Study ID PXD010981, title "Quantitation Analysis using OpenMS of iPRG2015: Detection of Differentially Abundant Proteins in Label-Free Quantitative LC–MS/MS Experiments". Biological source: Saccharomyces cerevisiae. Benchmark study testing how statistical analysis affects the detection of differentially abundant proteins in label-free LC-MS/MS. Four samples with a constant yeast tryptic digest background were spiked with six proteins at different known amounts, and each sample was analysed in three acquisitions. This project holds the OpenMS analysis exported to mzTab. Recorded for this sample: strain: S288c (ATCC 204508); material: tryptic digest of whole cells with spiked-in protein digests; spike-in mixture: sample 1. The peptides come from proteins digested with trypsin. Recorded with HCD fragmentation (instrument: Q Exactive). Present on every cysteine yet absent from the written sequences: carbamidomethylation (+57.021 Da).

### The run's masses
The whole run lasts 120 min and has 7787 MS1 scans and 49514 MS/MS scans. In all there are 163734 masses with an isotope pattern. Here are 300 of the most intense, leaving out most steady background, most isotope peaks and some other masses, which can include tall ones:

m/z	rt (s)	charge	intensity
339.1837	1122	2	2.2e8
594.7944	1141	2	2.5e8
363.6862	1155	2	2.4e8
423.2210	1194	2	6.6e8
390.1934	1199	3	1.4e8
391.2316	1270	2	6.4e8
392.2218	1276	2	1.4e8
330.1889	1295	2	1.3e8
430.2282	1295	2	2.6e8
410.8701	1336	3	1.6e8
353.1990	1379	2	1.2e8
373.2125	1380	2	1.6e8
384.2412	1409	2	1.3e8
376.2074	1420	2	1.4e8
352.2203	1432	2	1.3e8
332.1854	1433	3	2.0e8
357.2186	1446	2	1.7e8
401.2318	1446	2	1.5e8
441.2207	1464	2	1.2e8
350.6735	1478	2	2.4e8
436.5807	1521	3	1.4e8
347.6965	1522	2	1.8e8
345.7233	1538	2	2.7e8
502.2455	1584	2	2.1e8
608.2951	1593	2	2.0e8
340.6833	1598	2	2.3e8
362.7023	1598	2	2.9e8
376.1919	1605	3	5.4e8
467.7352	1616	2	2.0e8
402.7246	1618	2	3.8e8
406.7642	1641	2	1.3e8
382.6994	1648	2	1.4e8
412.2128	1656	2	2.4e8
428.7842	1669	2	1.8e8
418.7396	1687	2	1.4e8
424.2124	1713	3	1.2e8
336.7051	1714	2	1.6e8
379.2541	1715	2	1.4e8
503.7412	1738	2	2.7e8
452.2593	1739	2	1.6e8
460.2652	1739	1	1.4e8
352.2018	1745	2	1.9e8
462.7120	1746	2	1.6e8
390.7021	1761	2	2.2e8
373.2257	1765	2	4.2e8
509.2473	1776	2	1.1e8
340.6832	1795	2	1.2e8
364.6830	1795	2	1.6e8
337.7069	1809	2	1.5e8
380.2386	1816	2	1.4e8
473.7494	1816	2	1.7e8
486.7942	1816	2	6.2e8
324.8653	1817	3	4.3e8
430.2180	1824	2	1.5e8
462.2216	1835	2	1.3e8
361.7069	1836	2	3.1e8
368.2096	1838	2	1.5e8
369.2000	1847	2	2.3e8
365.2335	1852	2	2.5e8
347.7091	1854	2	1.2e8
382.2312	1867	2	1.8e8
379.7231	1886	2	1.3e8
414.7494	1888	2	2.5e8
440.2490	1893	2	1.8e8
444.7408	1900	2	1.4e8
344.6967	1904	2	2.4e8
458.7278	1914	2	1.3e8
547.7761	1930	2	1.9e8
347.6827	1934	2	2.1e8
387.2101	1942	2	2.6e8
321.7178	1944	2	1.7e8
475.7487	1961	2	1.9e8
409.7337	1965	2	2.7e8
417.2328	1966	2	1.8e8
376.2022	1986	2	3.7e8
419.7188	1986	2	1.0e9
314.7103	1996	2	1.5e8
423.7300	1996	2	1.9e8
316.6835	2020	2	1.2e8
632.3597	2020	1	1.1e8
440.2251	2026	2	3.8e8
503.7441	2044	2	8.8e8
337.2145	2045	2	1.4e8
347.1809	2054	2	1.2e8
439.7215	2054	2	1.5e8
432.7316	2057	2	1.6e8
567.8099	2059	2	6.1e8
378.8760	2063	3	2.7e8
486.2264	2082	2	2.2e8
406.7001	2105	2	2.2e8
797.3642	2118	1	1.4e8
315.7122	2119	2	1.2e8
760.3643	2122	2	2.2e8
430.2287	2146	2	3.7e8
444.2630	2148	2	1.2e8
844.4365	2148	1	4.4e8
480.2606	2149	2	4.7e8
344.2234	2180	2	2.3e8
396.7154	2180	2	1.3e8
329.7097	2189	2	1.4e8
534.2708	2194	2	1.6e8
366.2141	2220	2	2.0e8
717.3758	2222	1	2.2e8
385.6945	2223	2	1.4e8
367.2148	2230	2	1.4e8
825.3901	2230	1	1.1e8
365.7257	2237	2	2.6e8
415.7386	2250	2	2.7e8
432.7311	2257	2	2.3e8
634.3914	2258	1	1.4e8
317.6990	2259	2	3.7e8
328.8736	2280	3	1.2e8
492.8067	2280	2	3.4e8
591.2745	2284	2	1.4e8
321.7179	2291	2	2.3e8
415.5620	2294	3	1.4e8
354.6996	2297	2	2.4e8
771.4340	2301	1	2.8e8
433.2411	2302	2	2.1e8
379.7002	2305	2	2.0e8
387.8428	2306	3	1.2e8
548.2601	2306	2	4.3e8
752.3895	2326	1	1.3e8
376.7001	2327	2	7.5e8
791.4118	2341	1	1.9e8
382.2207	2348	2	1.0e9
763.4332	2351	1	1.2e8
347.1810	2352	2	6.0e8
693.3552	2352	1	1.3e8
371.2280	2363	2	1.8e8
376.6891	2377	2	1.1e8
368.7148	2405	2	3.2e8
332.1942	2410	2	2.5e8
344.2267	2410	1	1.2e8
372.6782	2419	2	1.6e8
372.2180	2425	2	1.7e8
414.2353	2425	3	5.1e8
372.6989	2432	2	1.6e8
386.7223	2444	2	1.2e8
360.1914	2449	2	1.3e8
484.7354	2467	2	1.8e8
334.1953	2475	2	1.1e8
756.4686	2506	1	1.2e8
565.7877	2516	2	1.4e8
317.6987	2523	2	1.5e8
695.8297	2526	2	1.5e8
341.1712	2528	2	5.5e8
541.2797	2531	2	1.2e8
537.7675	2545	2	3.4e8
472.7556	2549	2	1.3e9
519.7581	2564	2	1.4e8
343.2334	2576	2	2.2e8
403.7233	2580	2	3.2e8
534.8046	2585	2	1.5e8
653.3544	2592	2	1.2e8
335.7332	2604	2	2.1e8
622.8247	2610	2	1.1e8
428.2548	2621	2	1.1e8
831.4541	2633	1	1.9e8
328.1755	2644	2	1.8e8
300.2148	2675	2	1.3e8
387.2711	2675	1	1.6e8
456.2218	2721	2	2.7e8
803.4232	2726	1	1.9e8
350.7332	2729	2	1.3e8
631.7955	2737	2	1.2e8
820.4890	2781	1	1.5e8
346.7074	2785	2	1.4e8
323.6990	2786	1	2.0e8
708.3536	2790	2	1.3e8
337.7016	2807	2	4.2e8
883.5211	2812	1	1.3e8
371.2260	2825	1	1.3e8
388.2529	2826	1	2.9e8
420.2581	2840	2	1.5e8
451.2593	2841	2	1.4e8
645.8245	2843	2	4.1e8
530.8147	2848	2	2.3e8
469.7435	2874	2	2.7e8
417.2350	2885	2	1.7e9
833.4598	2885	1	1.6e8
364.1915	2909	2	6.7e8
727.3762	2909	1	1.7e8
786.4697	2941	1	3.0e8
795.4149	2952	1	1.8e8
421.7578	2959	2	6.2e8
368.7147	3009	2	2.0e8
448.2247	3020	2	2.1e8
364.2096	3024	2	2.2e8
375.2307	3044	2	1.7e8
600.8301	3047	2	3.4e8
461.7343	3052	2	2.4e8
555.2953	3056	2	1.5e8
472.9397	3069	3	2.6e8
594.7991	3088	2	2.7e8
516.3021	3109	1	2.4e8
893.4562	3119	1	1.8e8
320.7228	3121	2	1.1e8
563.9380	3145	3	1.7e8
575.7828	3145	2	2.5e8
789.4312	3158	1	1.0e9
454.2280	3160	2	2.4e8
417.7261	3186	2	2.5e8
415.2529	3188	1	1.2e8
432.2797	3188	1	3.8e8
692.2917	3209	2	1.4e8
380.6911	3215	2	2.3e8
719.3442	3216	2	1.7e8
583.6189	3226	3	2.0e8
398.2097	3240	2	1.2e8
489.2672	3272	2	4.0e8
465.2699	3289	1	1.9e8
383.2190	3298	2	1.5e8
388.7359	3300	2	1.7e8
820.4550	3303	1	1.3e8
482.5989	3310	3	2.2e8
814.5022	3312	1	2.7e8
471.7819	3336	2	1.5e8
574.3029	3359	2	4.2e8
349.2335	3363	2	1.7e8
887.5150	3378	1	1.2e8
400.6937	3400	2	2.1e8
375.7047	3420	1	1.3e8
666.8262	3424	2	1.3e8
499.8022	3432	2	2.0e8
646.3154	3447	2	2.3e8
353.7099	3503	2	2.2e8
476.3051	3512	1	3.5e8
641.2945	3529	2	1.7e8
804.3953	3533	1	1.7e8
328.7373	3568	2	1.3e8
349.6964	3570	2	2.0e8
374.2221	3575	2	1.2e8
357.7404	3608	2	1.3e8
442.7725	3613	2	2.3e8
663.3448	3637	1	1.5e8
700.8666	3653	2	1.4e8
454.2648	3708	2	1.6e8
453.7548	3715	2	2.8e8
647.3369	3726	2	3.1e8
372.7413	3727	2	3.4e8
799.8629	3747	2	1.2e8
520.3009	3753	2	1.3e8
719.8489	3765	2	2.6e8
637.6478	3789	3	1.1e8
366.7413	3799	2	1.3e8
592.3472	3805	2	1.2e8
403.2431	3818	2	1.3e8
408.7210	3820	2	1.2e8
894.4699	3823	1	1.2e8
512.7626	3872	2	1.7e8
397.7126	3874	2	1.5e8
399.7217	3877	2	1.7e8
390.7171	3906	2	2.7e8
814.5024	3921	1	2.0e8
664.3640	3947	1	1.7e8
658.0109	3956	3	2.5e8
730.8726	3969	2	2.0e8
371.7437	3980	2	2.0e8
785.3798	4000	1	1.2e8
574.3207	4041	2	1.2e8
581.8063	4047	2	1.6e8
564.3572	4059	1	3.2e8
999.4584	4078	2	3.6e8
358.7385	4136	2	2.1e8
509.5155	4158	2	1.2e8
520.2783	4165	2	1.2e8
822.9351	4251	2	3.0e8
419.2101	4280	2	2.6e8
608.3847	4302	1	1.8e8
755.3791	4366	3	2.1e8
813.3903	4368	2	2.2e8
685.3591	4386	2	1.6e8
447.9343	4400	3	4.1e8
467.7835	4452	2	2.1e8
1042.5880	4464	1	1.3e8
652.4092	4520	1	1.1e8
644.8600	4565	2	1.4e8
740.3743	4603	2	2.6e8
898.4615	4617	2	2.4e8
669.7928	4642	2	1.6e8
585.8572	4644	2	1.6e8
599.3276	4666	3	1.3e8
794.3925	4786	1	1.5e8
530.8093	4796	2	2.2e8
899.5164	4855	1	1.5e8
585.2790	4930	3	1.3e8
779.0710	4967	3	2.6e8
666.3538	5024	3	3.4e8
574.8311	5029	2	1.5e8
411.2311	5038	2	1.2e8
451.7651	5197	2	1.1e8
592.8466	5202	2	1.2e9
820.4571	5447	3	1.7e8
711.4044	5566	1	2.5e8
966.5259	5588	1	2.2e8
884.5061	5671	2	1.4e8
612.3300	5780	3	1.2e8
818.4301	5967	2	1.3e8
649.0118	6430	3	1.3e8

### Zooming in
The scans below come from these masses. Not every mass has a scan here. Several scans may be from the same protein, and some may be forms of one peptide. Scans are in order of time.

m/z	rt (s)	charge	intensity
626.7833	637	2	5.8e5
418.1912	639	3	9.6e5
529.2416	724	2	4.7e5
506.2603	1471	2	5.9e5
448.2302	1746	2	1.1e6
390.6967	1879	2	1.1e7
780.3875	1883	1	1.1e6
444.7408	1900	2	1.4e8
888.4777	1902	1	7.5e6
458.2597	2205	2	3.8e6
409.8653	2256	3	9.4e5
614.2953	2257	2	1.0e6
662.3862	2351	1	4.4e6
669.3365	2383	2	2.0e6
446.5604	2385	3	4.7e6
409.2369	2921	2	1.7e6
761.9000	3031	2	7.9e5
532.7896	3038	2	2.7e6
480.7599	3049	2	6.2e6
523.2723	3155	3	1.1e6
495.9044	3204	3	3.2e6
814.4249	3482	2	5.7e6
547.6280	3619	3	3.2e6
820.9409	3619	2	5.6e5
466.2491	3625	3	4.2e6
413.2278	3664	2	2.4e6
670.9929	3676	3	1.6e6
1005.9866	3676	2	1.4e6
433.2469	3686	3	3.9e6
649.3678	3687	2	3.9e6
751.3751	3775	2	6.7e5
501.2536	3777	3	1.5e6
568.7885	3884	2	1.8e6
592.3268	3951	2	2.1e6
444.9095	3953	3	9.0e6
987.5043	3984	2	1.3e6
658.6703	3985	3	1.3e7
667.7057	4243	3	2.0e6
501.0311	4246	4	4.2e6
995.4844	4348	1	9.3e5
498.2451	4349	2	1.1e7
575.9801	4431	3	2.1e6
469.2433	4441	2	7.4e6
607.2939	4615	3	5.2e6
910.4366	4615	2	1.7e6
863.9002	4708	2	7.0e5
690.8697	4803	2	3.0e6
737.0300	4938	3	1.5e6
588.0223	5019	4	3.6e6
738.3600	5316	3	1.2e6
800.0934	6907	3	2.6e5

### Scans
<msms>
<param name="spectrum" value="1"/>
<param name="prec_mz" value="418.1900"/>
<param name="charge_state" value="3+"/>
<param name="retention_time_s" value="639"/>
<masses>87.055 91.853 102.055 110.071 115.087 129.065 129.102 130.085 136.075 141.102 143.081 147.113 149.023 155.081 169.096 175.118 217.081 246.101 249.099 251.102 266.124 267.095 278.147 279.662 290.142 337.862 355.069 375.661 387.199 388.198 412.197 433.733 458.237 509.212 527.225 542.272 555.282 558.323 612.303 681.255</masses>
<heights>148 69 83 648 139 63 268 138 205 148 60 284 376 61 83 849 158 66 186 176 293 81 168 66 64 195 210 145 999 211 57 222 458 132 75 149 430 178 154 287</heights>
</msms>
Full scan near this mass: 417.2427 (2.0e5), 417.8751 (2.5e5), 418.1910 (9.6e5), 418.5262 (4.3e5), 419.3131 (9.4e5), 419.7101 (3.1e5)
Possible sequences:
- HQSSSNGPAPDR [90%]
From: Acetyl-CoA carboxylase (ACC1, Q00955)
Annotation: y3 = 387.199, y1 = 175.118, Imm-H = 110.071, y4 = 458.237, y5 = 555.282, b2 = 266.124, b7-NH3 = 681.255, b2-NH3 = 249.099, y5++ = 278.147, y6 = 612.303, Imm-N = 87.055, internal PA-CO = 141.102, b5-H2O = 509.212, internal PA = 169.096, b5 = 527.225, y2 = 290.142, internal GP = 155.081, prec-H2O+++ = 412.197

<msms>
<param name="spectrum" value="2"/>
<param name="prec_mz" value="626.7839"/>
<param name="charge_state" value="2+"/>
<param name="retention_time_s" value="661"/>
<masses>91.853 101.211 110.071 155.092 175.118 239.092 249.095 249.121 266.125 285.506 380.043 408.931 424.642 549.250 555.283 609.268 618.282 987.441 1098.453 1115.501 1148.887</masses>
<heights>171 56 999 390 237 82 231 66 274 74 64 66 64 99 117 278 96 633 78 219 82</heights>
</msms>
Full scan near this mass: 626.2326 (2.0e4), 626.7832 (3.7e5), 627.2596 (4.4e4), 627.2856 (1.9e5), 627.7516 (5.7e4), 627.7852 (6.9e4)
The same neutral mass as scan 1, in a different charge state and at about the same time. The peaks in common include that scan's b2, y1 and y5.
Possible sequences:
- HQSSSNGPAPDR [90%]
From: Acetyl-CoA carboxylase (ACC1, Q00955)
Annotation: Imm-H = 110.071, y10 = 987.441, b2 = 266.125, y1 = 175.118, b2-NH3 = 249.095, y11 = 1115.501, y5 = 555.283, y11-H2O++ = 549.250

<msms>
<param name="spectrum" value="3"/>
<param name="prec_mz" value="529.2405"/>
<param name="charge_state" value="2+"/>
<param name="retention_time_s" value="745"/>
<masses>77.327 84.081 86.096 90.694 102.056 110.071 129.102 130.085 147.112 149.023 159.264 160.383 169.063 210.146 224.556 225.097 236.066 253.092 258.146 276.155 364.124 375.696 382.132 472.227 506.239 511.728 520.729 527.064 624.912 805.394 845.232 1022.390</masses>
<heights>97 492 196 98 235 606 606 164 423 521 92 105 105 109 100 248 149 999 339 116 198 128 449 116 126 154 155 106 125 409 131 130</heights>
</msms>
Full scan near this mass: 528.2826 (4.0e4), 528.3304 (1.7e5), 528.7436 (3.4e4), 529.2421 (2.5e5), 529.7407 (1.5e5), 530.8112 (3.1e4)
Possible sequences:
- DHEVATEEK [99%]
From: Oxysterol-binding protein homolog 7 (OSH7, P38755)
Annotation: b2 = 253.092, y1-H2O = 129.102, Imm-H = 110.071, Imm-K-NH3 = 84.081, b3 = 382.132, y1 = 147.112, y7 = 805.394, y2-H2O = 258.146, a2 = 225.097, Imm-E = 102.056, b3-H2O = 364.124, y1-NH3 = 130.085, prec-NH3++ = 520.729, y4 = 506.239, y2 = 276.155

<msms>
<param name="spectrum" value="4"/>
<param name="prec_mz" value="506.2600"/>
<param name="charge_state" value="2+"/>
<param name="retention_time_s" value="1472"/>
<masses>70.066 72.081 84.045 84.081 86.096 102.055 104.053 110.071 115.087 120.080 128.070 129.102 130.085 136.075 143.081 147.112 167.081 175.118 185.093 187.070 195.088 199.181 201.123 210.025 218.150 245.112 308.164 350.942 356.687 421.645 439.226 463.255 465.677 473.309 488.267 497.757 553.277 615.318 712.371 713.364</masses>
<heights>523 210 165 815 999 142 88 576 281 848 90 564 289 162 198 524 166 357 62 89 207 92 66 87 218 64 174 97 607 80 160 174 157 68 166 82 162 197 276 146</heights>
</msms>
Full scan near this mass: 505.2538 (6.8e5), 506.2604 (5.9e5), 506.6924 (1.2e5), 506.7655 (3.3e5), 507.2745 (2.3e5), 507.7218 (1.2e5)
Possible sequences: no confident match

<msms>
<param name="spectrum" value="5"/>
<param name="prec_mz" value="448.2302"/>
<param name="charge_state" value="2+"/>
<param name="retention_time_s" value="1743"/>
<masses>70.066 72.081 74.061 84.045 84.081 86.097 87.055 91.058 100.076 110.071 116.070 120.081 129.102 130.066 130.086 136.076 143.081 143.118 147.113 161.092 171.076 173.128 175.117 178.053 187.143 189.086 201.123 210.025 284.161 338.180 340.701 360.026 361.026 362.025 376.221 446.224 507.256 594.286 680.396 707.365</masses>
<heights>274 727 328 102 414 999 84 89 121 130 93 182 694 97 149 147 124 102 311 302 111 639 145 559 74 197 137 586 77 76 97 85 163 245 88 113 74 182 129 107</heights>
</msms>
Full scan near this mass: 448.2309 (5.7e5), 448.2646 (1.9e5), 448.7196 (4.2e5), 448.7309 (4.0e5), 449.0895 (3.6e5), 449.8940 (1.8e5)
Possible sequences:
- TSLSMTQK [99%]
From: Efficient mitochondria targeting-associated protein 19 (EMA19, Q12155)
Annotation: Imm-L/I = 86.097, y1-H2O = 129.102, Imm-K-NH3 = 84.081, a1 = 74.061, y1 = 147.113, a2 = 161.092, b2 = 189.086, y5 = 594.286, y1-NH3 = 130.086, b2-H2O = 171.076, y6 = 707.365, Imm-Q-NH3 = 84.045, y3 = 376.221, b3-H2O = 284.161, y4 = 507.256

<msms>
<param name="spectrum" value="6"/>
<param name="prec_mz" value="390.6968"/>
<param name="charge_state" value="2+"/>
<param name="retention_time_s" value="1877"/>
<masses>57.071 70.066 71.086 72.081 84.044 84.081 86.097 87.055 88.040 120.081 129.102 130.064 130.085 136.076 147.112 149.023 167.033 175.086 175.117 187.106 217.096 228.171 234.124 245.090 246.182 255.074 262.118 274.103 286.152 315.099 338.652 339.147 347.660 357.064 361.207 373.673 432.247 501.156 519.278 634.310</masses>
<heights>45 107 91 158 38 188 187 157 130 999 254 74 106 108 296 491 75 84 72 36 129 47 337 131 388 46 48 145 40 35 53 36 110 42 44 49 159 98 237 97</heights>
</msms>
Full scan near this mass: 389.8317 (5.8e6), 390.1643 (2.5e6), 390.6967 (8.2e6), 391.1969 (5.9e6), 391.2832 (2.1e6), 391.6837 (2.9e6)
Possible sequences:
- NFSADVK [99%]
From: Acetyl-CoA carboxylase (ACC1, Q00955)
Annotation: Imm-F = 120.081, y2 = 246.182, a2 = 234.124, y1 = 147.112, y1-H2O = 129.102, y5 = 519.278, Imm-K-NH3 = 84.081, y4 = 432.247, Imm-V = 72.081, a1 = 87.055, internal SAD = 274.103, b2-NH3 = 245.090, Imm-D = 88.040, y1-NH3 = 130.085, b2 = 262.118, y2-H2O = 228.171, y3 = 361.207

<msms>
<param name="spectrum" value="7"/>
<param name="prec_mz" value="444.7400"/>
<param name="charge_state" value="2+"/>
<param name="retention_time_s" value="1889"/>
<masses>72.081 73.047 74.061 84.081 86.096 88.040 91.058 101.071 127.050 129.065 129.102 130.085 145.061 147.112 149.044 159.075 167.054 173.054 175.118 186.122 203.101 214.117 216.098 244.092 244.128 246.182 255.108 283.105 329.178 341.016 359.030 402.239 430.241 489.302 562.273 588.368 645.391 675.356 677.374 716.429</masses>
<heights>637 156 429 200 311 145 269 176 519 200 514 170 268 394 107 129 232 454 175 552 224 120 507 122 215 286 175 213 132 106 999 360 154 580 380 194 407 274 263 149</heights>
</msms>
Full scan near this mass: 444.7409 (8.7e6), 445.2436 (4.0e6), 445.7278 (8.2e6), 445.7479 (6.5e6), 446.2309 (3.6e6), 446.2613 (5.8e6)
Possible sequences:
- GDAGVSGVVK [99%]
From: Superoxide dismutase [Cu-Zn] (SOD1, P00445)
Annotation: Imm-V = 72.081, y5 = 489.302, y1-H2O = 129.102, a3 = 216.098, b2 = 173.054, y7 = 645.391, y1 = 147.112, y2 = 246.182, a2 = 145.061, internal GVS = 244.128, b4-H2O = 283.105, Imm-K-NH3 = 84.081, y6 = 588.368, y1-NH3 = 130.085, y8 = 716.429, Imm-D = 88.040, b3 = 244.092

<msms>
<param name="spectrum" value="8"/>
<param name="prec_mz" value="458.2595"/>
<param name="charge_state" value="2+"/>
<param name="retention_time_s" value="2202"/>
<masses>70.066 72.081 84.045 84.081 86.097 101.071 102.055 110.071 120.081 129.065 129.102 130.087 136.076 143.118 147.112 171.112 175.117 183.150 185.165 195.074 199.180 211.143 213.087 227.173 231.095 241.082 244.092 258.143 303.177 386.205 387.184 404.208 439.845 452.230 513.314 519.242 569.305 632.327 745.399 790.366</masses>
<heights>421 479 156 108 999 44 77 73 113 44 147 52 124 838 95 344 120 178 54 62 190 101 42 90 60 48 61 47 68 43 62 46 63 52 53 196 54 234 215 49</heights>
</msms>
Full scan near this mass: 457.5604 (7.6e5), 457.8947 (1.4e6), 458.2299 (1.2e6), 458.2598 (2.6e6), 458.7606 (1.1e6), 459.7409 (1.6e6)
Possible sequences:
- VALPQMTR [45%]
From: Adrenodoxin homolog, mitochondrial (YAH1, Q12184), if the peptide is right
Annotation: Imm-L/I = 86.097, a2 = 143.118, Imm-V = 72.081, Imm-P = 70.066, b2 = 171.112, y5 = 632.327, y6 = 745.399, internal LP-CO = 183.150, Imm-Q-NH3 = 84.045, y1 = 175.117, internal LP = 211.143, Imm-Q = 101.071

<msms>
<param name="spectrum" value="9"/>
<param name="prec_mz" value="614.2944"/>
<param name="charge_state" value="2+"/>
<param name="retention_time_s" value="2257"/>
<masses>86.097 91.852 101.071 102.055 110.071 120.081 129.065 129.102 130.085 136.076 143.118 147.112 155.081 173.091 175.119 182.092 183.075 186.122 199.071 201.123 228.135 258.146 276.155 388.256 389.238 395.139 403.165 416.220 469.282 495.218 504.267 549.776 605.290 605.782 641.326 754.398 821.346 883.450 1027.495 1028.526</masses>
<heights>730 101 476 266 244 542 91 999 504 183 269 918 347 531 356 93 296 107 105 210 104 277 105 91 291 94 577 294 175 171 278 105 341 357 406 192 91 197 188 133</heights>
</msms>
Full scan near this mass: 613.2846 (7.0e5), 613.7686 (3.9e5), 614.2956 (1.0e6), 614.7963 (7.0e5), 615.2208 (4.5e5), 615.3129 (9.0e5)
Possible sequences:
- EAGSELHDLEK [99%]
From: Factor arrest protein 8 (FAR8, Q05040)
Annotation: y1-H2O = 129.102, y1 = 147.112, Imm-L/I = 86.097, a2 = 173.091, y1-NH3 = 130.085, internal AG-CO = 101.071, y5 = 641.326, prec-NH3++ = 605.782, prec-H2O++ = 605.290, b2-H2O = 183.075, y3 = 389.238, y4 = 504.267, y2-H2O = 258.146, a1 = 102.055, Imm-H = 110.071, y7 = 883.450, y6 = 754.398, y9 = 1027.495, internal ELHD = 495.218, y2 = 276.155, y10++ = 549.776, b8-H2O = 821.346, internal AG = 129.065

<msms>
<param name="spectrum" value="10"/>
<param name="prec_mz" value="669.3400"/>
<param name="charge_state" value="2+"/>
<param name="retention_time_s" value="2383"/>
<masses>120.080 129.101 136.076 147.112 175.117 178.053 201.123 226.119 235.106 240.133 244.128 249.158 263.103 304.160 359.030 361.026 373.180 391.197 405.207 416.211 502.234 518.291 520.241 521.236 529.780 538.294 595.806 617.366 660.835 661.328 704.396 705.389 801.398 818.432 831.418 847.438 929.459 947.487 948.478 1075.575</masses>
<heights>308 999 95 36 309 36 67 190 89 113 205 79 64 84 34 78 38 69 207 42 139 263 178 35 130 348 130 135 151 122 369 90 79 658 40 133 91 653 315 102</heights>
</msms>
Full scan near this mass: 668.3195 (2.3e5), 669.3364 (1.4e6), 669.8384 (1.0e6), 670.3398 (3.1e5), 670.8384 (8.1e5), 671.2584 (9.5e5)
Possible sequences:
- FDKENSVLTER [99%]
From: Acetyl-CoA carboxylase (ACC1, Q00955)
Annotation: y7 = 818.432, y8 = 947.487, y6 = 704.396, y9++ = 538.294, y1 = 175.117, Imm-F = 120.080, y4 = 518.291, y3 = 405.207, internal DK = 244.128, b4 = 520.241, prec-NH3++ = 660.835, b4-H2O = 502.234, y5 = 617.366, y9-NH3++ = 529.780, y10++ = 595.806, y9 = 1075.575, y8-H2O = 929.459, a2 = 235.106, y2 = 304.160, y7-NH3 = 801.398, b3 = 391.197, b2 = 263.103, b3-H2O = 373.180

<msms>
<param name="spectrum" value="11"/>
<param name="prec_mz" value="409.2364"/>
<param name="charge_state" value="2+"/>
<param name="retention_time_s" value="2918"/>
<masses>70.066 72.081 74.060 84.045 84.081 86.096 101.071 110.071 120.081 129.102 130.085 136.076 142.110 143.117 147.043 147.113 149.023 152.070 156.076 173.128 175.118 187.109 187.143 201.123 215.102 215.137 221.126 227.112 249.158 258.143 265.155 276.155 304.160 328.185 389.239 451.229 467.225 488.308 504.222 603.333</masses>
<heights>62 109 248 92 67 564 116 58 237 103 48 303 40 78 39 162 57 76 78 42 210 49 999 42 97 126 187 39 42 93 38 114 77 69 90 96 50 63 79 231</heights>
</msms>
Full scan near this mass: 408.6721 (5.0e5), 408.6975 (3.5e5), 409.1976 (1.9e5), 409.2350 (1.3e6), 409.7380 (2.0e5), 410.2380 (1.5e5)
Possible sequences:
- TLDVLEK [99%]
From: tRNA (adenine(58)-N(1))-methyltransferase catalytic subunit TRM61 (GCD14, P46959)
Annotation: a2 = 187.143, Imm-L/I = 86.096, a1 = 74.060, y5 = 603.333, y1 = 147.113, b2 = 215.137, y2 = 276.155, Imm-V = 72.081, y1-H2O = 129.102, internal DV = 215.102, y2-H2O = 258.143, Imm-E-H2O = 84.045, y3 = 389.239, internal LDV = 328.185, Imm-K-NH3 = 84.081, y4 = 488.308, internal DV-CO = 187.109, y1-NH3 = 130.085

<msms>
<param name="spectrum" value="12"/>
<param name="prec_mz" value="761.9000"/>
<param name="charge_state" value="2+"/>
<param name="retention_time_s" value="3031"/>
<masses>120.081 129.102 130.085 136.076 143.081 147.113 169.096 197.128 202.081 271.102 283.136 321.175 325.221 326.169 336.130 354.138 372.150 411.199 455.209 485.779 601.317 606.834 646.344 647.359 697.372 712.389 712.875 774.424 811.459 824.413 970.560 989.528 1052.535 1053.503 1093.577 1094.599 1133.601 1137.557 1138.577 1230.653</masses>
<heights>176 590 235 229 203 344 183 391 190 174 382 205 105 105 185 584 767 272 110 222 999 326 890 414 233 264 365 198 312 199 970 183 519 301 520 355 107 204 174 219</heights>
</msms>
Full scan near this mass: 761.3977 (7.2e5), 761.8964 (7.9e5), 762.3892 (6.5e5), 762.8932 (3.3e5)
Possible sequences: unassigned

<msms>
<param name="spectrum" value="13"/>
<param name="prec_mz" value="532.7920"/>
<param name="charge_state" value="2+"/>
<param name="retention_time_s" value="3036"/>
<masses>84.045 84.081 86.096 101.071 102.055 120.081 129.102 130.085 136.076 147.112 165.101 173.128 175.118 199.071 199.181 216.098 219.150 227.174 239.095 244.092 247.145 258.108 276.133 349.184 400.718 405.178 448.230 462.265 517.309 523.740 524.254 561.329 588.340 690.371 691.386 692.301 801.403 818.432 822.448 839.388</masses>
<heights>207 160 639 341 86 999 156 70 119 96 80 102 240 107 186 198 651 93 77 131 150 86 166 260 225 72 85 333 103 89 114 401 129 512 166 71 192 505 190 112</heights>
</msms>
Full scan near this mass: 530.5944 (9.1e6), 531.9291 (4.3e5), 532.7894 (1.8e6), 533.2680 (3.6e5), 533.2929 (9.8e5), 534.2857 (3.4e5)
Possible sequences:
- VFQEVISSR [90%]
From: NADH kinase POS5, mitochondrial (POS5, Q06892)
Annotation: Imm-F = 120.081, a2 = 219.150, Imm-L/I = 86.096, y6 = 690.371, y7 = 818.432, y5 = 561.329, Imm-Q = 101.071, y4 = 462.265, y3 = 349.184, y1 = 175.118, y7-H2O++ = 400.718, Imm-E-H2O = 84.045, y7-NH3 = 801.403, internal FQ = 276.133, b2 = 247.145, internal QE = 258.108, Imm-E = 102.055, internal FQE = 405.178

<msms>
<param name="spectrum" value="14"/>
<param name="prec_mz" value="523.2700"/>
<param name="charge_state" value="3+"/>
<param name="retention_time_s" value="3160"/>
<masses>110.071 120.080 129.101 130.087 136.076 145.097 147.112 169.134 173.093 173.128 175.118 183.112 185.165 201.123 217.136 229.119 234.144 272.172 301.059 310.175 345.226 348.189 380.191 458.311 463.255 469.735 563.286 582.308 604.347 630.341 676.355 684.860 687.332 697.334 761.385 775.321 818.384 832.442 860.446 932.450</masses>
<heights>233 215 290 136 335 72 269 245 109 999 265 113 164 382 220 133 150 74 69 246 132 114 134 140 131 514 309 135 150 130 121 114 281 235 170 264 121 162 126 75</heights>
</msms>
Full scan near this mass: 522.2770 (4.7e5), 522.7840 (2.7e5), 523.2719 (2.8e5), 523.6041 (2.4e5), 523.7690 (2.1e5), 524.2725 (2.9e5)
Possible sequences:
- SLEIHQVDANLNSK [90%]
From: Factor arrest protein 8 (FAR8, Q05040)
Annotation: a2 = 173.128, b2 = 201.123, y10++ = 563.286, y1-H2O = 129.101, y1 = 147.112, Imm-H = 110.071, y7 = 761.385, y2 = 234.144, y1-NH3 = 130.087, internal EIH = 380.191, y8 = 860.446, y3 = 348.189, b2-H2O = 183.112

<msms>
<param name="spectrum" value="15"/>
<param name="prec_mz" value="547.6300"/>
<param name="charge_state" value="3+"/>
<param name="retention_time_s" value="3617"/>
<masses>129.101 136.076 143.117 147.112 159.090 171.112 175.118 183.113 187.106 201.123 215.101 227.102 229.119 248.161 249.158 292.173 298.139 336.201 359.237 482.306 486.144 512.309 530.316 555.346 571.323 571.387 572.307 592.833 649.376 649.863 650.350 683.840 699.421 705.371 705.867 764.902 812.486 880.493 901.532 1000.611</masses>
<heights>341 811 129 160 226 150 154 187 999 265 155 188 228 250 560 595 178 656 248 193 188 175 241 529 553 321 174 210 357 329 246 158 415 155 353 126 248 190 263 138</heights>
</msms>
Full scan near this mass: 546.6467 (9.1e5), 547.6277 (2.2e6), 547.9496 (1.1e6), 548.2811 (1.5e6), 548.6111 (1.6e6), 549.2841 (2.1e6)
Possible sequences:
- LDDPEAVSKDPLLTK [99%]
From: Exosome complex exonuclease DIS3 (DIS3, Q08162)
Annotation: y12++ = 649.376, y1-H2O = 129.101, y5 = 571.387, a2 = 201.123, y8 = 901.532, y2 = 248.161, b2 = 229.119, y1 = 147.112, y9 = 1000.611

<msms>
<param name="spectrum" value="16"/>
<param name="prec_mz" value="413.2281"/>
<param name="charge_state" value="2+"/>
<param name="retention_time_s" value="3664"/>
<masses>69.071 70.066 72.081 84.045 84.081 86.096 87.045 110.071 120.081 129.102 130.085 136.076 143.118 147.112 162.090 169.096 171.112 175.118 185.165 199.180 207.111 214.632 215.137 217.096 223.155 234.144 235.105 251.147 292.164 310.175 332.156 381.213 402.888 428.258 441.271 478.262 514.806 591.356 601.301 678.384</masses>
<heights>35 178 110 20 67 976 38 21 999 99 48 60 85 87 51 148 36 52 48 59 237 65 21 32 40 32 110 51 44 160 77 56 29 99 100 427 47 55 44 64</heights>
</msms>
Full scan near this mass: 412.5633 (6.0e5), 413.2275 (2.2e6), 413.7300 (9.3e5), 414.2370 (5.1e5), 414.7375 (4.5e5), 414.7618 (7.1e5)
Possible sequences:
- FSIPAYK [99%]
From: Oxysterol-binding protein homolog 7 (OSH7, P38755)
Annotation: Imm-F = 120.081, Imm-L/I = 86.096, y4 = 478.262, a2 = 207.111, Imm-P = 70.066, y2 = 310.175, internal PA = 169.096, b2 = 235.105, y1-H2O = 129.102, y1 = 147.112, Imm-K-NH3 = 84.081, y6 = 678.384, Imm-Y = 136.076, y3 = 381.213, y5 = 591.356, y1-NH3 = 130.085, y2-H2O = 292.164, b2-H2O = 217.096

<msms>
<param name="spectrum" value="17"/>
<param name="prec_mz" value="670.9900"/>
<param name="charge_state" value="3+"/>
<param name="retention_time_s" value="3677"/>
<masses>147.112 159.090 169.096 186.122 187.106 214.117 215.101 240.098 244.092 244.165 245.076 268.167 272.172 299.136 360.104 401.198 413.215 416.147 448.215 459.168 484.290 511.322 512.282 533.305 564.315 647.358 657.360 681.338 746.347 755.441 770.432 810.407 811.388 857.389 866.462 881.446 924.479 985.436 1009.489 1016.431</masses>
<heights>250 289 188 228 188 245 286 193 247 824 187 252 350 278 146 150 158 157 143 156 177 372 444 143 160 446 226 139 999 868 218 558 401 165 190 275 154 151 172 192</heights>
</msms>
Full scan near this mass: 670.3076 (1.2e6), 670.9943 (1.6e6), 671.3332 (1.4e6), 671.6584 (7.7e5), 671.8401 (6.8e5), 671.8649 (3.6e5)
Possible sequences:
- PPLPQNYAQQQPSNWDK [90%]
From: Protein MGR2 (MGR2, Q02889)
Annotation: y6 = 746.347, b7 = 810.407, b6 = 647.358, Imm-W = 159.090, internal PSN = 299.136, b8 = 881.446, y1 = 147.112, b9 = 1009.489, y7-NH3 = 857.389, y8-NH3 = 985.436, b5 = 533.305, y3 = 448.215

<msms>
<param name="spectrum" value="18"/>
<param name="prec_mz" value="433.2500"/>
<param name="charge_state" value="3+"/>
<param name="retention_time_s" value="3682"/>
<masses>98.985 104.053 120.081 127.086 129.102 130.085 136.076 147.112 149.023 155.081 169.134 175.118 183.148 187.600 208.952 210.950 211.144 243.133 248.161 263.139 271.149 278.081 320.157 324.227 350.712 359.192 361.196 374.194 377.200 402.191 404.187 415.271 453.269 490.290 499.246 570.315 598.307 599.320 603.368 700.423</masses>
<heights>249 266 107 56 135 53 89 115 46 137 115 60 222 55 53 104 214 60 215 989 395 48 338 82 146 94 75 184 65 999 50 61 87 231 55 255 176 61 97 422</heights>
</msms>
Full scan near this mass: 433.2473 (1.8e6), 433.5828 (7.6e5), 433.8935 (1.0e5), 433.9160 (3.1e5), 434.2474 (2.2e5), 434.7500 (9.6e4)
Possible sequences:
- RNMPVPILETK [90%]
From: Acetyl-CoA carboxylase (ACC1, Q00955)
Annotation: b3 = 402.191, y6 = 700.423, b2 = 271.149, Imm-M = 104.053, a5 = 570.315, y4 = 490.290, internal PI-CO = 183.148, y2 = 248.161, internal PI = 211.144, a3 = 374.194, b5 = 598.307, y6++ = 350.712, y1-H2O = 129.102, y1 = 147.112, y5 = 603.368, y3-H2O = 359.192, internal PILE = 453.269, internal PIL = 324.227, y3 = 377.200, internal LE = 243.133, b4 = 499.246, y1-NH3 = 130.085

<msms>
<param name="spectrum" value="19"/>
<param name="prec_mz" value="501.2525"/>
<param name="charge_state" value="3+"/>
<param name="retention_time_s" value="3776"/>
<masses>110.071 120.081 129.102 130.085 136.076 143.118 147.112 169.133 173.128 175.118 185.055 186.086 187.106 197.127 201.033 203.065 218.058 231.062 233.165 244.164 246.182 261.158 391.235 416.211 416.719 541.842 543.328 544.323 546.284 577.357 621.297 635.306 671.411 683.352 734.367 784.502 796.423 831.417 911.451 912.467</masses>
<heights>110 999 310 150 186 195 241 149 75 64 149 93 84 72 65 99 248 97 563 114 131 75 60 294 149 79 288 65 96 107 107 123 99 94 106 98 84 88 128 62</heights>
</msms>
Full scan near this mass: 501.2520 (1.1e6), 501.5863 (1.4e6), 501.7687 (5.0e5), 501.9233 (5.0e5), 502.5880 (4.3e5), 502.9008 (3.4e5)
Possible sequences:
- FIGCIDLHNGEVK [99%]
From: 1-(5-phosphoribosyl)-5-[(5-phosphoribosylamino)methylideneamino] imidazole-4-carboxamide isomerase (HIS6, P40545)
Annotation: Imm-F = 120.081, a2 = 233.165, y1-H2O = 129.102, internal GC = 218.058, y1 = 147.112, y1-NH3 = 130.085, y2 = 246.182, y8 = 911.451, Imm-H = 110.071, y11++ = 621.297, y5 = 546.284, y6 = 683.352, y7 = 796.423, b2 = 261.158

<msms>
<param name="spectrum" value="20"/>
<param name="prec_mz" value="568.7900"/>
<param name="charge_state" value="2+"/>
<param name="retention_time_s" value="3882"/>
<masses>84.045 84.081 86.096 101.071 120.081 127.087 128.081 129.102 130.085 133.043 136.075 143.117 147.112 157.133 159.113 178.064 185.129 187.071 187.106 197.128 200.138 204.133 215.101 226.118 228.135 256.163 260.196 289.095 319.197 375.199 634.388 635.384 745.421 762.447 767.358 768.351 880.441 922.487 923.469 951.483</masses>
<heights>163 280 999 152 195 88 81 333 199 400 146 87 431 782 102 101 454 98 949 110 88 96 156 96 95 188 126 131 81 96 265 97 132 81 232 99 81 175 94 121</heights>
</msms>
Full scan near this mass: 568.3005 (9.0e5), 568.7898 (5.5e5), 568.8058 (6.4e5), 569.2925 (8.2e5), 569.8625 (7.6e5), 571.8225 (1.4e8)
Possible sequences:
- DVCQGGFLIK [99%]
From: tRNA (adenine(58)-N(1))-methyltransferase catalytic subunit TRM61 (GCD14, P46959)
Annotation: Imm-L/I = 86.096, a2 = 187.106, y1 = 147.112, Imm-C(cam) = 133.043, y1-H2O = 129.102, Imm-K-NH3 = 84.081, y6 = 634.388, y1-NH3 = 130.085, Imm-F = 120.081, y8 = 922.487, Imm-Q-NH3 = 84.045, b2 = 215.101, Imm-Q = 101.071, y7-NH3 = 745.421, internal CQ = 289.095, y2 = 260.196, internal GGFL = 375.199, y7 = 762.447

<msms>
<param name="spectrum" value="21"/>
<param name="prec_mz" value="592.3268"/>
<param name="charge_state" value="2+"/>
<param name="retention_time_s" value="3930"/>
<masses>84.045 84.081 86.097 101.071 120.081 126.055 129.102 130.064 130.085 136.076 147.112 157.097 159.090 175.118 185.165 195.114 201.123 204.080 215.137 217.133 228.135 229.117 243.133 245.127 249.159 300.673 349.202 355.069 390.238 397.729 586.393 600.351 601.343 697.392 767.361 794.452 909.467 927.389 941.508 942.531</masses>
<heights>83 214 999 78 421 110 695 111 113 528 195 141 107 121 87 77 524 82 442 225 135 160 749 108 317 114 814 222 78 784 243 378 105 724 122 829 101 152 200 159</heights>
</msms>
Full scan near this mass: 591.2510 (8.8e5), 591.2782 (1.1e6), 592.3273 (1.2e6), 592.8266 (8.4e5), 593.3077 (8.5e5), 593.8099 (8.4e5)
Possible sequences:
- IEFPPPSVAAR [99%]
From: 26S proteasome regulatory subunit 8 homolog (RPT6, Q01939)
Annotation: Imm-L/I = 86.097, y8 = 794.452, y7++ = 349.202, y8++ = 397.729, b2 = 243.133, y7 = 697.392, a2 = 215.137, Imm-F = 120.081, y6 = 600.351, internal FP-CO = 217.133, y9 = 941.508, y1 = 175.118, y6++ = 300.673, internal FP = 245.127, Imm-E-H2O = 84.045, internal PP = 195.114

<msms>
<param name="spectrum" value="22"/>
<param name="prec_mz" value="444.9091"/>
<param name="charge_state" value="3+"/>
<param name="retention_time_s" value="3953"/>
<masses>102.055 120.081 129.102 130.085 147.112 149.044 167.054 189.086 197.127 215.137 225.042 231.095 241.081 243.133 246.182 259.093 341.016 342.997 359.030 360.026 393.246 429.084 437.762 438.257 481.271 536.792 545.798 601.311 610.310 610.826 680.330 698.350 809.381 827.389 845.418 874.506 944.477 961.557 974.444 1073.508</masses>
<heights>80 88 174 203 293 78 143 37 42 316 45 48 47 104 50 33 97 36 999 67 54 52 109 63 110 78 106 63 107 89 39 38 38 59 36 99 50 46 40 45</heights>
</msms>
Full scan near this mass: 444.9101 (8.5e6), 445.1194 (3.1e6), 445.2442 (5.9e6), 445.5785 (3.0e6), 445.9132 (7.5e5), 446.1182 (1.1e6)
Possible sequences:
- LEESPLRDFVK [99%]
From: Acetyl-CoA carboxylase (ACC1, Q00955)
Annotation: a2 = 215.137, y1 = 147.112, y1-NH3 = 130.085, y1-H2O = 129.102, y8++ = 481.271, y7++ = 437.762, y10++ = 610.310, y9++ = 545.798, b2 = 243.133, y7 = 874.506, Imm-F = 120.081, Imm-E = 102.055, y9-H2O++ = 536.792, y10-H2O++ = 601.311, y3 = 393.246, y2 = 246.182, internal EE-CO = 231.095, internal EE-H2O = 241.081, y8 = 961.557, y3++ = 197.127, internal EE = 259.093

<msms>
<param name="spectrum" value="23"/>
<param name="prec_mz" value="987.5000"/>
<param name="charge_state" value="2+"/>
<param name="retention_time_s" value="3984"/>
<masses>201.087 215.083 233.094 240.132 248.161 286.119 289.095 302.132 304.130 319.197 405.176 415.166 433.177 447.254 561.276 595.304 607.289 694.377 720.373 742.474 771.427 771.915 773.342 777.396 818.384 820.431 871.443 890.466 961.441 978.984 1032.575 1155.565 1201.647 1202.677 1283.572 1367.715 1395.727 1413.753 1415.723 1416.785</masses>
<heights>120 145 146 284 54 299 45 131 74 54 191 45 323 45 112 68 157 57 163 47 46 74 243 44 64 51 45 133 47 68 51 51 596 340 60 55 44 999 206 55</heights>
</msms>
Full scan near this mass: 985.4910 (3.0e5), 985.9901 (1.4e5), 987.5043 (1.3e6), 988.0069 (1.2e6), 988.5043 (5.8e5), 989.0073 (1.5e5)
Possible sequences:
- MTAEKPDPTLAVICGAATK [99%]
From: Acetyl-CoA carboxylase (ACC1, Q00955)
Annotation: y14 = 1413.753, y12 = 1201.647, b4 = 433.177, b3-H2O = 286.119, b7 = 773.342, a4 = 405.176, y7 = 720.373, y6 = 607.289, b2 = 233.094, b2-H2O = 215.083, y9 = 890.466, internal TAE = 302.132, internal AE = 201.087, b5 = 561.276, b3 = 304.130, internal PDPTLA = 595.304, prec-NH3++ = 978.984, b13 = 1367.715, y2 = 248.161, y3 = 319.197, b11 = 1155.565, y15++ = 771.427, y5 = 447.254, b4-H2O = 415.166, internal CGA = 289.095, y14-H2O = 1395.727

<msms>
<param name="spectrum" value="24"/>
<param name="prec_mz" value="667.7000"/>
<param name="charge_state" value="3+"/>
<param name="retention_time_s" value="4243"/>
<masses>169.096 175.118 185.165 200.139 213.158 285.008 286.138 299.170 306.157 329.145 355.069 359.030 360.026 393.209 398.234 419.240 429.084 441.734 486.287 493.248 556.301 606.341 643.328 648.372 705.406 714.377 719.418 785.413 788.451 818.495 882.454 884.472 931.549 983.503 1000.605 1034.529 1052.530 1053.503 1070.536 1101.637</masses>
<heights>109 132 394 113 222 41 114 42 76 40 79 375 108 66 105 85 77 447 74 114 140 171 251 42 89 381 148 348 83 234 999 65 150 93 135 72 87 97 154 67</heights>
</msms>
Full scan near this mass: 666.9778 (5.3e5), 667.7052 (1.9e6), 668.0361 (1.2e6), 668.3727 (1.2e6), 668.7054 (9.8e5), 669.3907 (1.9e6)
Possible sequences:
- LVIGQHGLLSTPAASHIMR [90%]
From: Phosphoglucomutase 2 (PGM2, P37012)
Annotation: y8 = 882.454, y8++ = 441.734, a2 = 185.165, y6 = 714.377, y7 = 785.413, y5 = 643.328, b8 = 818.495, b2 = 213.158, y10 = 1070.536, b9 = 931.549, y4 = 556.301, b10-H2O = 1000.605, y1 = 175.118, internal STP = 286.138, internal PA = 169.096, y10-NH3 = 1053.503, y9 = 983.503, b7 = 705.406, y10-H2O = 1052.530, y3 = 419.240, y2 = 306.157, b11-H2O = 1101.637, y7++ = 393.209, internal IGQ = 299.170, b6 = 648.372

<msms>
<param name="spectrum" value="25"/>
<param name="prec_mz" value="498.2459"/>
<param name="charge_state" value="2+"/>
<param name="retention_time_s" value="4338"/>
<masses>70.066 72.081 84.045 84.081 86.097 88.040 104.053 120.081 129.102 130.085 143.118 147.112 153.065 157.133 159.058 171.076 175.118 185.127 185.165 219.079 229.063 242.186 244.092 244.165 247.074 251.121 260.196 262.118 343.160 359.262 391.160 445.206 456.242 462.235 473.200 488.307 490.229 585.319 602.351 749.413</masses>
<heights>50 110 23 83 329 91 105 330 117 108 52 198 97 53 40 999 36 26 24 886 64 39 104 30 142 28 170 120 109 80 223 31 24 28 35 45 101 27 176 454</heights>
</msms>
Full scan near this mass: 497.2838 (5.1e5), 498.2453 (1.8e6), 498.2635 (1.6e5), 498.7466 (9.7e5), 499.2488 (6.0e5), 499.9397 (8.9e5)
Possible sequences:
- DMFNEVLK [99%]
From: Acetyl-CoA carboxylase (ACC1, Q00955)
Annotation: a2 = 219.079, y6 = 749.413, Imm-F = 120.081, Imm-L/I = 86.097, internal FNE = 391.160, y1 = 147.112, y5 = 602.351, y2 = 260.196, b2 = 247.074, internal FN = 262.118, y1-H2O = 129.102, Imm-V = 72.081, internal NEV = 343.160, y1-NH3 = 130.085, Imm-M = 104.053, internal NE = 244.092, internal FNEV = 490.229, a1 = 88.040, Imm-K-NH3 = 84.081, y3 = 359.262, b2-H2O = 229.063, y4 = 488.307, y2-H2O = 242.186, y5-NH3 = 585.319, internal NEVL = 456.242, Imm-E-H2O = 84.045

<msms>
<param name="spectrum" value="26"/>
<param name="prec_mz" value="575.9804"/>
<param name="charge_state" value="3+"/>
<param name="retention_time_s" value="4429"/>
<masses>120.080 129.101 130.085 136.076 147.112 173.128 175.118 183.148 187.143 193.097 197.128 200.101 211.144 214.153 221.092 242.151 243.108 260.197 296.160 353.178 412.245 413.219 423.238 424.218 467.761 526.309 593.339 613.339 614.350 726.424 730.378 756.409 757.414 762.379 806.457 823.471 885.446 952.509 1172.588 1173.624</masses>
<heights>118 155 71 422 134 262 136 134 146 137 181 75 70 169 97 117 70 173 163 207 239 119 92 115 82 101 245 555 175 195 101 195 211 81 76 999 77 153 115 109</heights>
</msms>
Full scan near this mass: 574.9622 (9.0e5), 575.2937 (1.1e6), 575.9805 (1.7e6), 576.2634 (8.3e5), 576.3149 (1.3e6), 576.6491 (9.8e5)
Possible sequences:
- QLAGAIGYEPLSLTHR [99%]
From: Exosome complex exonuclease DIS3 (DIS3, Q08162)
Annotation: y7 = 823.471, y5 = 613.339, Imm-Y = 136.076, b7-H2O = 593.339, y7++ = 412.245, b4-NH3 = 353.178, b8-H2O = 756.409, y6 = 726.424, a2 = 214.153, b3-NH3 = 296.160, y8 = 952.509, internal GY-CO = 193.097, y1 = 175.118, internal PL-CO = 183.148, y3 = 413.219, b2 = 242.151, y10 = 1172.588, b5-NH3 = 424.218, y4 = 526.309, internal GY = 221.092, b5-H2O = 423.238, y8-H2O++ = 467.761, b9-H2O = 885.446, y7-NH3 = 806.457, internal AGA = 200.101, internal PL = 211.144

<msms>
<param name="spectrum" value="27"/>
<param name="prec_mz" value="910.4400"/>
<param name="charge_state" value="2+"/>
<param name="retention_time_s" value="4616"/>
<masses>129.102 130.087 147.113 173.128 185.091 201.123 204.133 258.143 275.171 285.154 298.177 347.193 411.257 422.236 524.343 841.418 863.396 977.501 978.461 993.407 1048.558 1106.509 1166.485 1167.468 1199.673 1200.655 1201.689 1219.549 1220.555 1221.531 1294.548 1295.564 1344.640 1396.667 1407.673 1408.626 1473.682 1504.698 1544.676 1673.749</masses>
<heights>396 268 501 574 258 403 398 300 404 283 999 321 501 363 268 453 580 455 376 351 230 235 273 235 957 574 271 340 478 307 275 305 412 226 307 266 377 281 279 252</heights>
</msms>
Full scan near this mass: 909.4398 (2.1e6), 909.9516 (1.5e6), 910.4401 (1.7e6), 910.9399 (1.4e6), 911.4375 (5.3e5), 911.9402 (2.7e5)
Possible sequences:
- LTQEEIDRMVEEAEK [90%]
From: Endoplasmic reticulum chaperone BiP (KAR2, P16474)
Annotation: y1 = 147.113, b11 = 1344.640, y1-H2O = 129.102, b12 = 1473.682, y3 = 347.193, y2-H2O = 258.143, y1-NH3 = 130.087, b14 = 1673.749, y9 = 1106.509

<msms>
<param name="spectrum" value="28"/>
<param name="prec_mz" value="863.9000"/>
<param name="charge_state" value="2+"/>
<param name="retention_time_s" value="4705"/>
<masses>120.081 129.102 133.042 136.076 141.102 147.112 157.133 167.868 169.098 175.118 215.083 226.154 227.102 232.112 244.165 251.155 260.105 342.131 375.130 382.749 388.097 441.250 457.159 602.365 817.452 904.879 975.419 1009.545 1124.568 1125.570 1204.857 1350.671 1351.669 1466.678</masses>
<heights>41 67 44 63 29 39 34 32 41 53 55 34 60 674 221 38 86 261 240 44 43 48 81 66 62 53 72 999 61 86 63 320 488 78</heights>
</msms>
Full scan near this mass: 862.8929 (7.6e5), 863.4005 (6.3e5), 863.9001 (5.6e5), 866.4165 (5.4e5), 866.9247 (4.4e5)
Possible sequences:
- CVDPEDPYFNTLVR with an M+2 precursor [90%]
From: Exosome complex exonuclease DIS3 (DIS3, Q08162)
Annotation: y8 = 1009.545, a2 = 232.112, y11 M+1 = 1351.669, y11 = 1350.671, b3 = 375.130, y9 M+1 = 1125.570, b2 = 260.105, y5 = 602.365, Imm-Y = 136.076, y9 = 1124.568, internal PE = 227.102, y1 = 175.118, a1 = 133.042, Imm-F = 120.081

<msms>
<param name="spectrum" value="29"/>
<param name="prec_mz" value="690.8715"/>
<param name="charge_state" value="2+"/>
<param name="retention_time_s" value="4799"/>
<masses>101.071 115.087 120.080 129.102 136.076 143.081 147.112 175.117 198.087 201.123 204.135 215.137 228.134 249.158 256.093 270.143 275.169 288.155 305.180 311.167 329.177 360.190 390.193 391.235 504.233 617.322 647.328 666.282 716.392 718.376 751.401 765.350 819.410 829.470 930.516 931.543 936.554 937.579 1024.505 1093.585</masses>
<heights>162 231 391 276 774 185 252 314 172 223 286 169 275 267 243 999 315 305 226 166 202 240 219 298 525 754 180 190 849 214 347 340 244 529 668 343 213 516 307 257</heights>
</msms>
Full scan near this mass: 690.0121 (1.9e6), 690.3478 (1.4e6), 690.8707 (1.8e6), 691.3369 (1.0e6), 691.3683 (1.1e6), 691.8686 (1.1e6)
Possible sequences:
- SSLYTLVINDAGK [99%]
From: Large ribosomal subunit protein eL38 (RPL38, P49167)
Annotation: b3-H2O = 270.143, y7 = 716.392, Imm-Y = 136.076, y6 = 617.322, y9 = 930.516, y8 = 829.470, y5 = 504.233, y3 = 275.169, b3 = 288.155, y2 = 204.135, y1-H2O = 129.102, internal IN = 228.134, y10 = 1093.585, y1 = 147.112, internal SL = 201.123, y4 = 390.193, b6-H2O = 647.328, internal TL = 215.137

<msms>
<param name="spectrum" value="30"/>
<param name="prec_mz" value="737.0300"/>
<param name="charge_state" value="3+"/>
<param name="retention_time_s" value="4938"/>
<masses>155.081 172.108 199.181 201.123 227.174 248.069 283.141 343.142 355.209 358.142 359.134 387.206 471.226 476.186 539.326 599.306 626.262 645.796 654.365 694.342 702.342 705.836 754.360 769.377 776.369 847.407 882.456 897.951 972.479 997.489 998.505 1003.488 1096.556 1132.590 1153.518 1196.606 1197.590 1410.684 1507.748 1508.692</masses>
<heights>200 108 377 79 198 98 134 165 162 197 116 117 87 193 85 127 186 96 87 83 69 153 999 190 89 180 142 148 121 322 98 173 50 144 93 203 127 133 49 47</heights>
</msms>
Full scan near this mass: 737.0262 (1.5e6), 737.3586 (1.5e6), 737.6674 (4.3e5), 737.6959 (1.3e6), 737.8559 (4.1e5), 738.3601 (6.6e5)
Possible sequences:
- LICSIDPPGCVDIDDALHAK [90%]
From: Exosome complex exonuclease DIS3 (DIS3, Q08162)
Annotation: y14++ = 754.360, a2 = 199.181, y9 = 997.489, internal PG = 155.081, b2 = 227.174, y7 = 769.377, internal PPGCVD = 626.262, y3 = 355.209, y13++ = 705.836, y8 = 882.456, y13 = 1410.684, b3 = 387.206, internal CS = 248.069, y6 = 654.365, y5 = 539.326, y2-NH3 = 201.123, b6 = 702.342, y10 = 1096.556, y14 = 1507.748

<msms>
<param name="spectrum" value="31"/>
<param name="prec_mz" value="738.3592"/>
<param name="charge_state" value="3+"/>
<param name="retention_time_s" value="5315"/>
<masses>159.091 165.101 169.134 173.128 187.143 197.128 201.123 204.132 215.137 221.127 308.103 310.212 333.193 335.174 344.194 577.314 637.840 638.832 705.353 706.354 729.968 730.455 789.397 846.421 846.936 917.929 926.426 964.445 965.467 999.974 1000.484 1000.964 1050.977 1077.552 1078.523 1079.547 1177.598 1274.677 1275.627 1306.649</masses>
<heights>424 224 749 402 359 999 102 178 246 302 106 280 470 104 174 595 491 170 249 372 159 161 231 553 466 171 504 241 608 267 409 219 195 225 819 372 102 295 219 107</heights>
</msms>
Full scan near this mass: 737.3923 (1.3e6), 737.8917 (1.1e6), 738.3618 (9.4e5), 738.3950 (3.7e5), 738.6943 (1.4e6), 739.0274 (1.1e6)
Possible sequences:
- LTFCNTAVSDRLEEPFWK [90%]
From: SIT4-associating protein SAP190 (SAP190, P36123)
Annotation: b2-H2O = 197.128, y4 = 577.314, y14++ = 846.421, y15++ = 926.426, y2 = 333.193, Imm-W = 159.091, y16++ M+1 = 1000.484, y5 = 706.354, a2 = 187.143, y16++ = 999.974, b2 = 215.137, y13++ = 789.397, b3-H2O = 344.194, y15-NH3++ = 917.929, y10 = 1306.649

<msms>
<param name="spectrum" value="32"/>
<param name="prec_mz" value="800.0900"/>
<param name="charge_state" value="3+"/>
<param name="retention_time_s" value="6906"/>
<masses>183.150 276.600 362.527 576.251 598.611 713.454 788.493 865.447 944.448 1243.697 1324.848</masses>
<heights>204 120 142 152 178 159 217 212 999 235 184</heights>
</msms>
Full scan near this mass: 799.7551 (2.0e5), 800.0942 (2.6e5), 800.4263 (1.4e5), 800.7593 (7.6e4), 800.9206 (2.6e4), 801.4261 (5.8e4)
Possible sequences:
- LWSILDHPAPLPIPASTYFMK with an M+1 precursor [60%]
From: SIT4-associating protein SAP190 (SAP190, P36123), if the peptide is right
Annotation: y8 = 944.448, b11 = 1243.697, b7 = 865.447

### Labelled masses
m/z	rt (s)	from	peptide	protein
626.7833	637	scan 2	HQSSSNGPAPDR	ACC1
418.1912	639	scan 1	HQSSSNGPAPDR	ACC1
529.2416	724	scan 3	DHEVATEEK	OSH7
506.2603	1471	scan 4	unknown	-
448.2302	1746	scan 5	TSLSMTQK	EMA19
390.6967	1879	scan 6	NFSADVK	ACC1
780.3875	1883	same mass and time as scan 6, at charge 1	NFSADVK	ACC1
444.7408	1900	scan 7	GDAGVSGVVK	SOD1
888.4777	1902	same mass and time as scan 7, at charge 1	GDAGVSGVVK	SOD1
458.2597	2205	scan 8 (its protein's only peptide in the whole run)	VALPQMTR (only a guess)	YAH1, if the peptide is right (rests on one peptide)
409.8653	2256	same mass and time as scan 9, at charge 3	EAGSELHDLEK	FAR8
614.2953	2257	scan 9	EAGSELHDLEK	FAR8
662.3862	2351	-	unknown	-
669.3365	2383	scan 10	FDKENSVLTER	ACC1
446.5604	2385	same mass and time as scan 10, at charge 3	FDKENSVLTER	ACC1
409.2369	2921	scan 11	TLDVLEK	GCD14
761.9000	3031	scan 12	unknown	-
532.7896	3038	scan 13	VFQEVISSR	POS5
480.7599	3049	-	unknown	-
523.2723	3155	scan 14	SLEIHQVDANLNSK	FAR8
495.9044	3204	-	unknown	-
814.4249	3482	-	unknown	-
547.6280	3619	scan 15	LDDPEAVSKDPLLTK	DIS3
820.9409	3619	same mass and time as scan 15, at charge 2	LDDPEAVSKDPLLTK	DIS3
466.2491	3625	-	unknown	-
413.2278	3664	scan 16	FSIPAYK	OSH7
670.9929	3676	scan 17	PPLPQNYAQQQPSNWDK	MGR2
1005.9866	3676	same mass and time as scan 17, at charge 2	PPLPQNYAQQQPSNWDK	MGR2
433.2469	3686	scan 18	RNMPVPILETK	ACC1
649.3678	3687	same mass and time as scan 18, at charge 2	RNMPVPILETK	ACC1
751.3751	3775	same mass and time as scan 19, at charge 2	FIGCIDLHNGEVK	HIS6
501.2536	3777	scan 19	FIGCIDLHNGEVK	HIS6
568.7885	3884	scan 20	DVCQGGFLIK	GCD14
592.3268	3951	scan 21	IEFPPPSVAAR	RPT6
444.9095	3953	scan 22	LEESPLRDFVK	ACC1
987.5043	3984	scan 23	MTAEKPDPTLAVICGAATK	ACC1
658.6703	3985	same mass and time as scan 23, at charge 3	MTAEKPDPTLAVICGAATK	ACC1
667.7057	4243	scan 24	LVIGQHGLLSTPAASHIMR	PGM2
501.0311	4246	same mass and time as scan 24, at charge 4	LVIGQHGLLSTPAASHIMR	PGM2
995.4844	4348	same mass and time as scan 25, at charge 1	DMFNEVLK	ACC1
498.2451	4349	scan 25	DMFNEVLK	ACC1
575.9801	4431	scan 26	QLAGAIGYEPLSLTHR	DIS3
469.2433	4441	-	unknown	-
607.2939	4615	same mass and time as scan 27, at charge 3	LTQEEIDRMVEEAEK	KAR2
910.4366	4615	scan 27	LTQEEIDRMVEEAEK	KAR2
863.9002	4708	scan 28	CVDPEDPYFNTLVR with an M+2 precursor	DIS3
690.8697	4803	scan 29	SSLYTLVINDAGK	RPL38
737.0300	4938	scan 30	LICSIDPPGCVDIDDALHAK	DIS3
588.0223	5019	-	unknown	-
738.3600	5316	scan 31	LTFCNTAVSDRLEEPFWK	SAP190
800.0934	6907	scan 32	LWSILDHPAPLPIPASTYFMK with an M+1 precursor (uncertain)	SAP190, if the peptide is right

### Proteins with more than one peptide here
- Scans 1, 2, 6, 10, 18, 22, 23 and 25: 7 peptides of Acetyl-CoA carboxylase (ACC1, Q00955). These scans cover residues 41-51, 570-588, 1200-1211, 1525-1531, 1669-1679, 1814-1824 and 1962-1969 of its 2233 residues.
- Scans 3 and 16: 2 peptides of Oxysterol-binding protein homolog 7 (OSH7, P38755). These scans cover residues 343-351 and 424-430 of its 437 residues.
- Scans 9 and 14: 2 peptides of Factor arrest protein 8 (FAR8, Q05040). These scans cover residues 117-127 and 216-229 of its 523 residues.
- Scans 11 and 20: 2 peptides of tRNA (adenine(58)-N(1))-methyltransferase catalytic subunit TRM61 (GCD14, P46959). These scans cover residues 168-177 and 239-245 of its 383 residues.
- Scans 15, 26, 28 and 30: 4 peptides of Exosome complex exonuclease DIS3 (DIS3, Q08162). These scans cover residues 516-530, 538-557, 793-806 and 857-872 of its 1001 residues.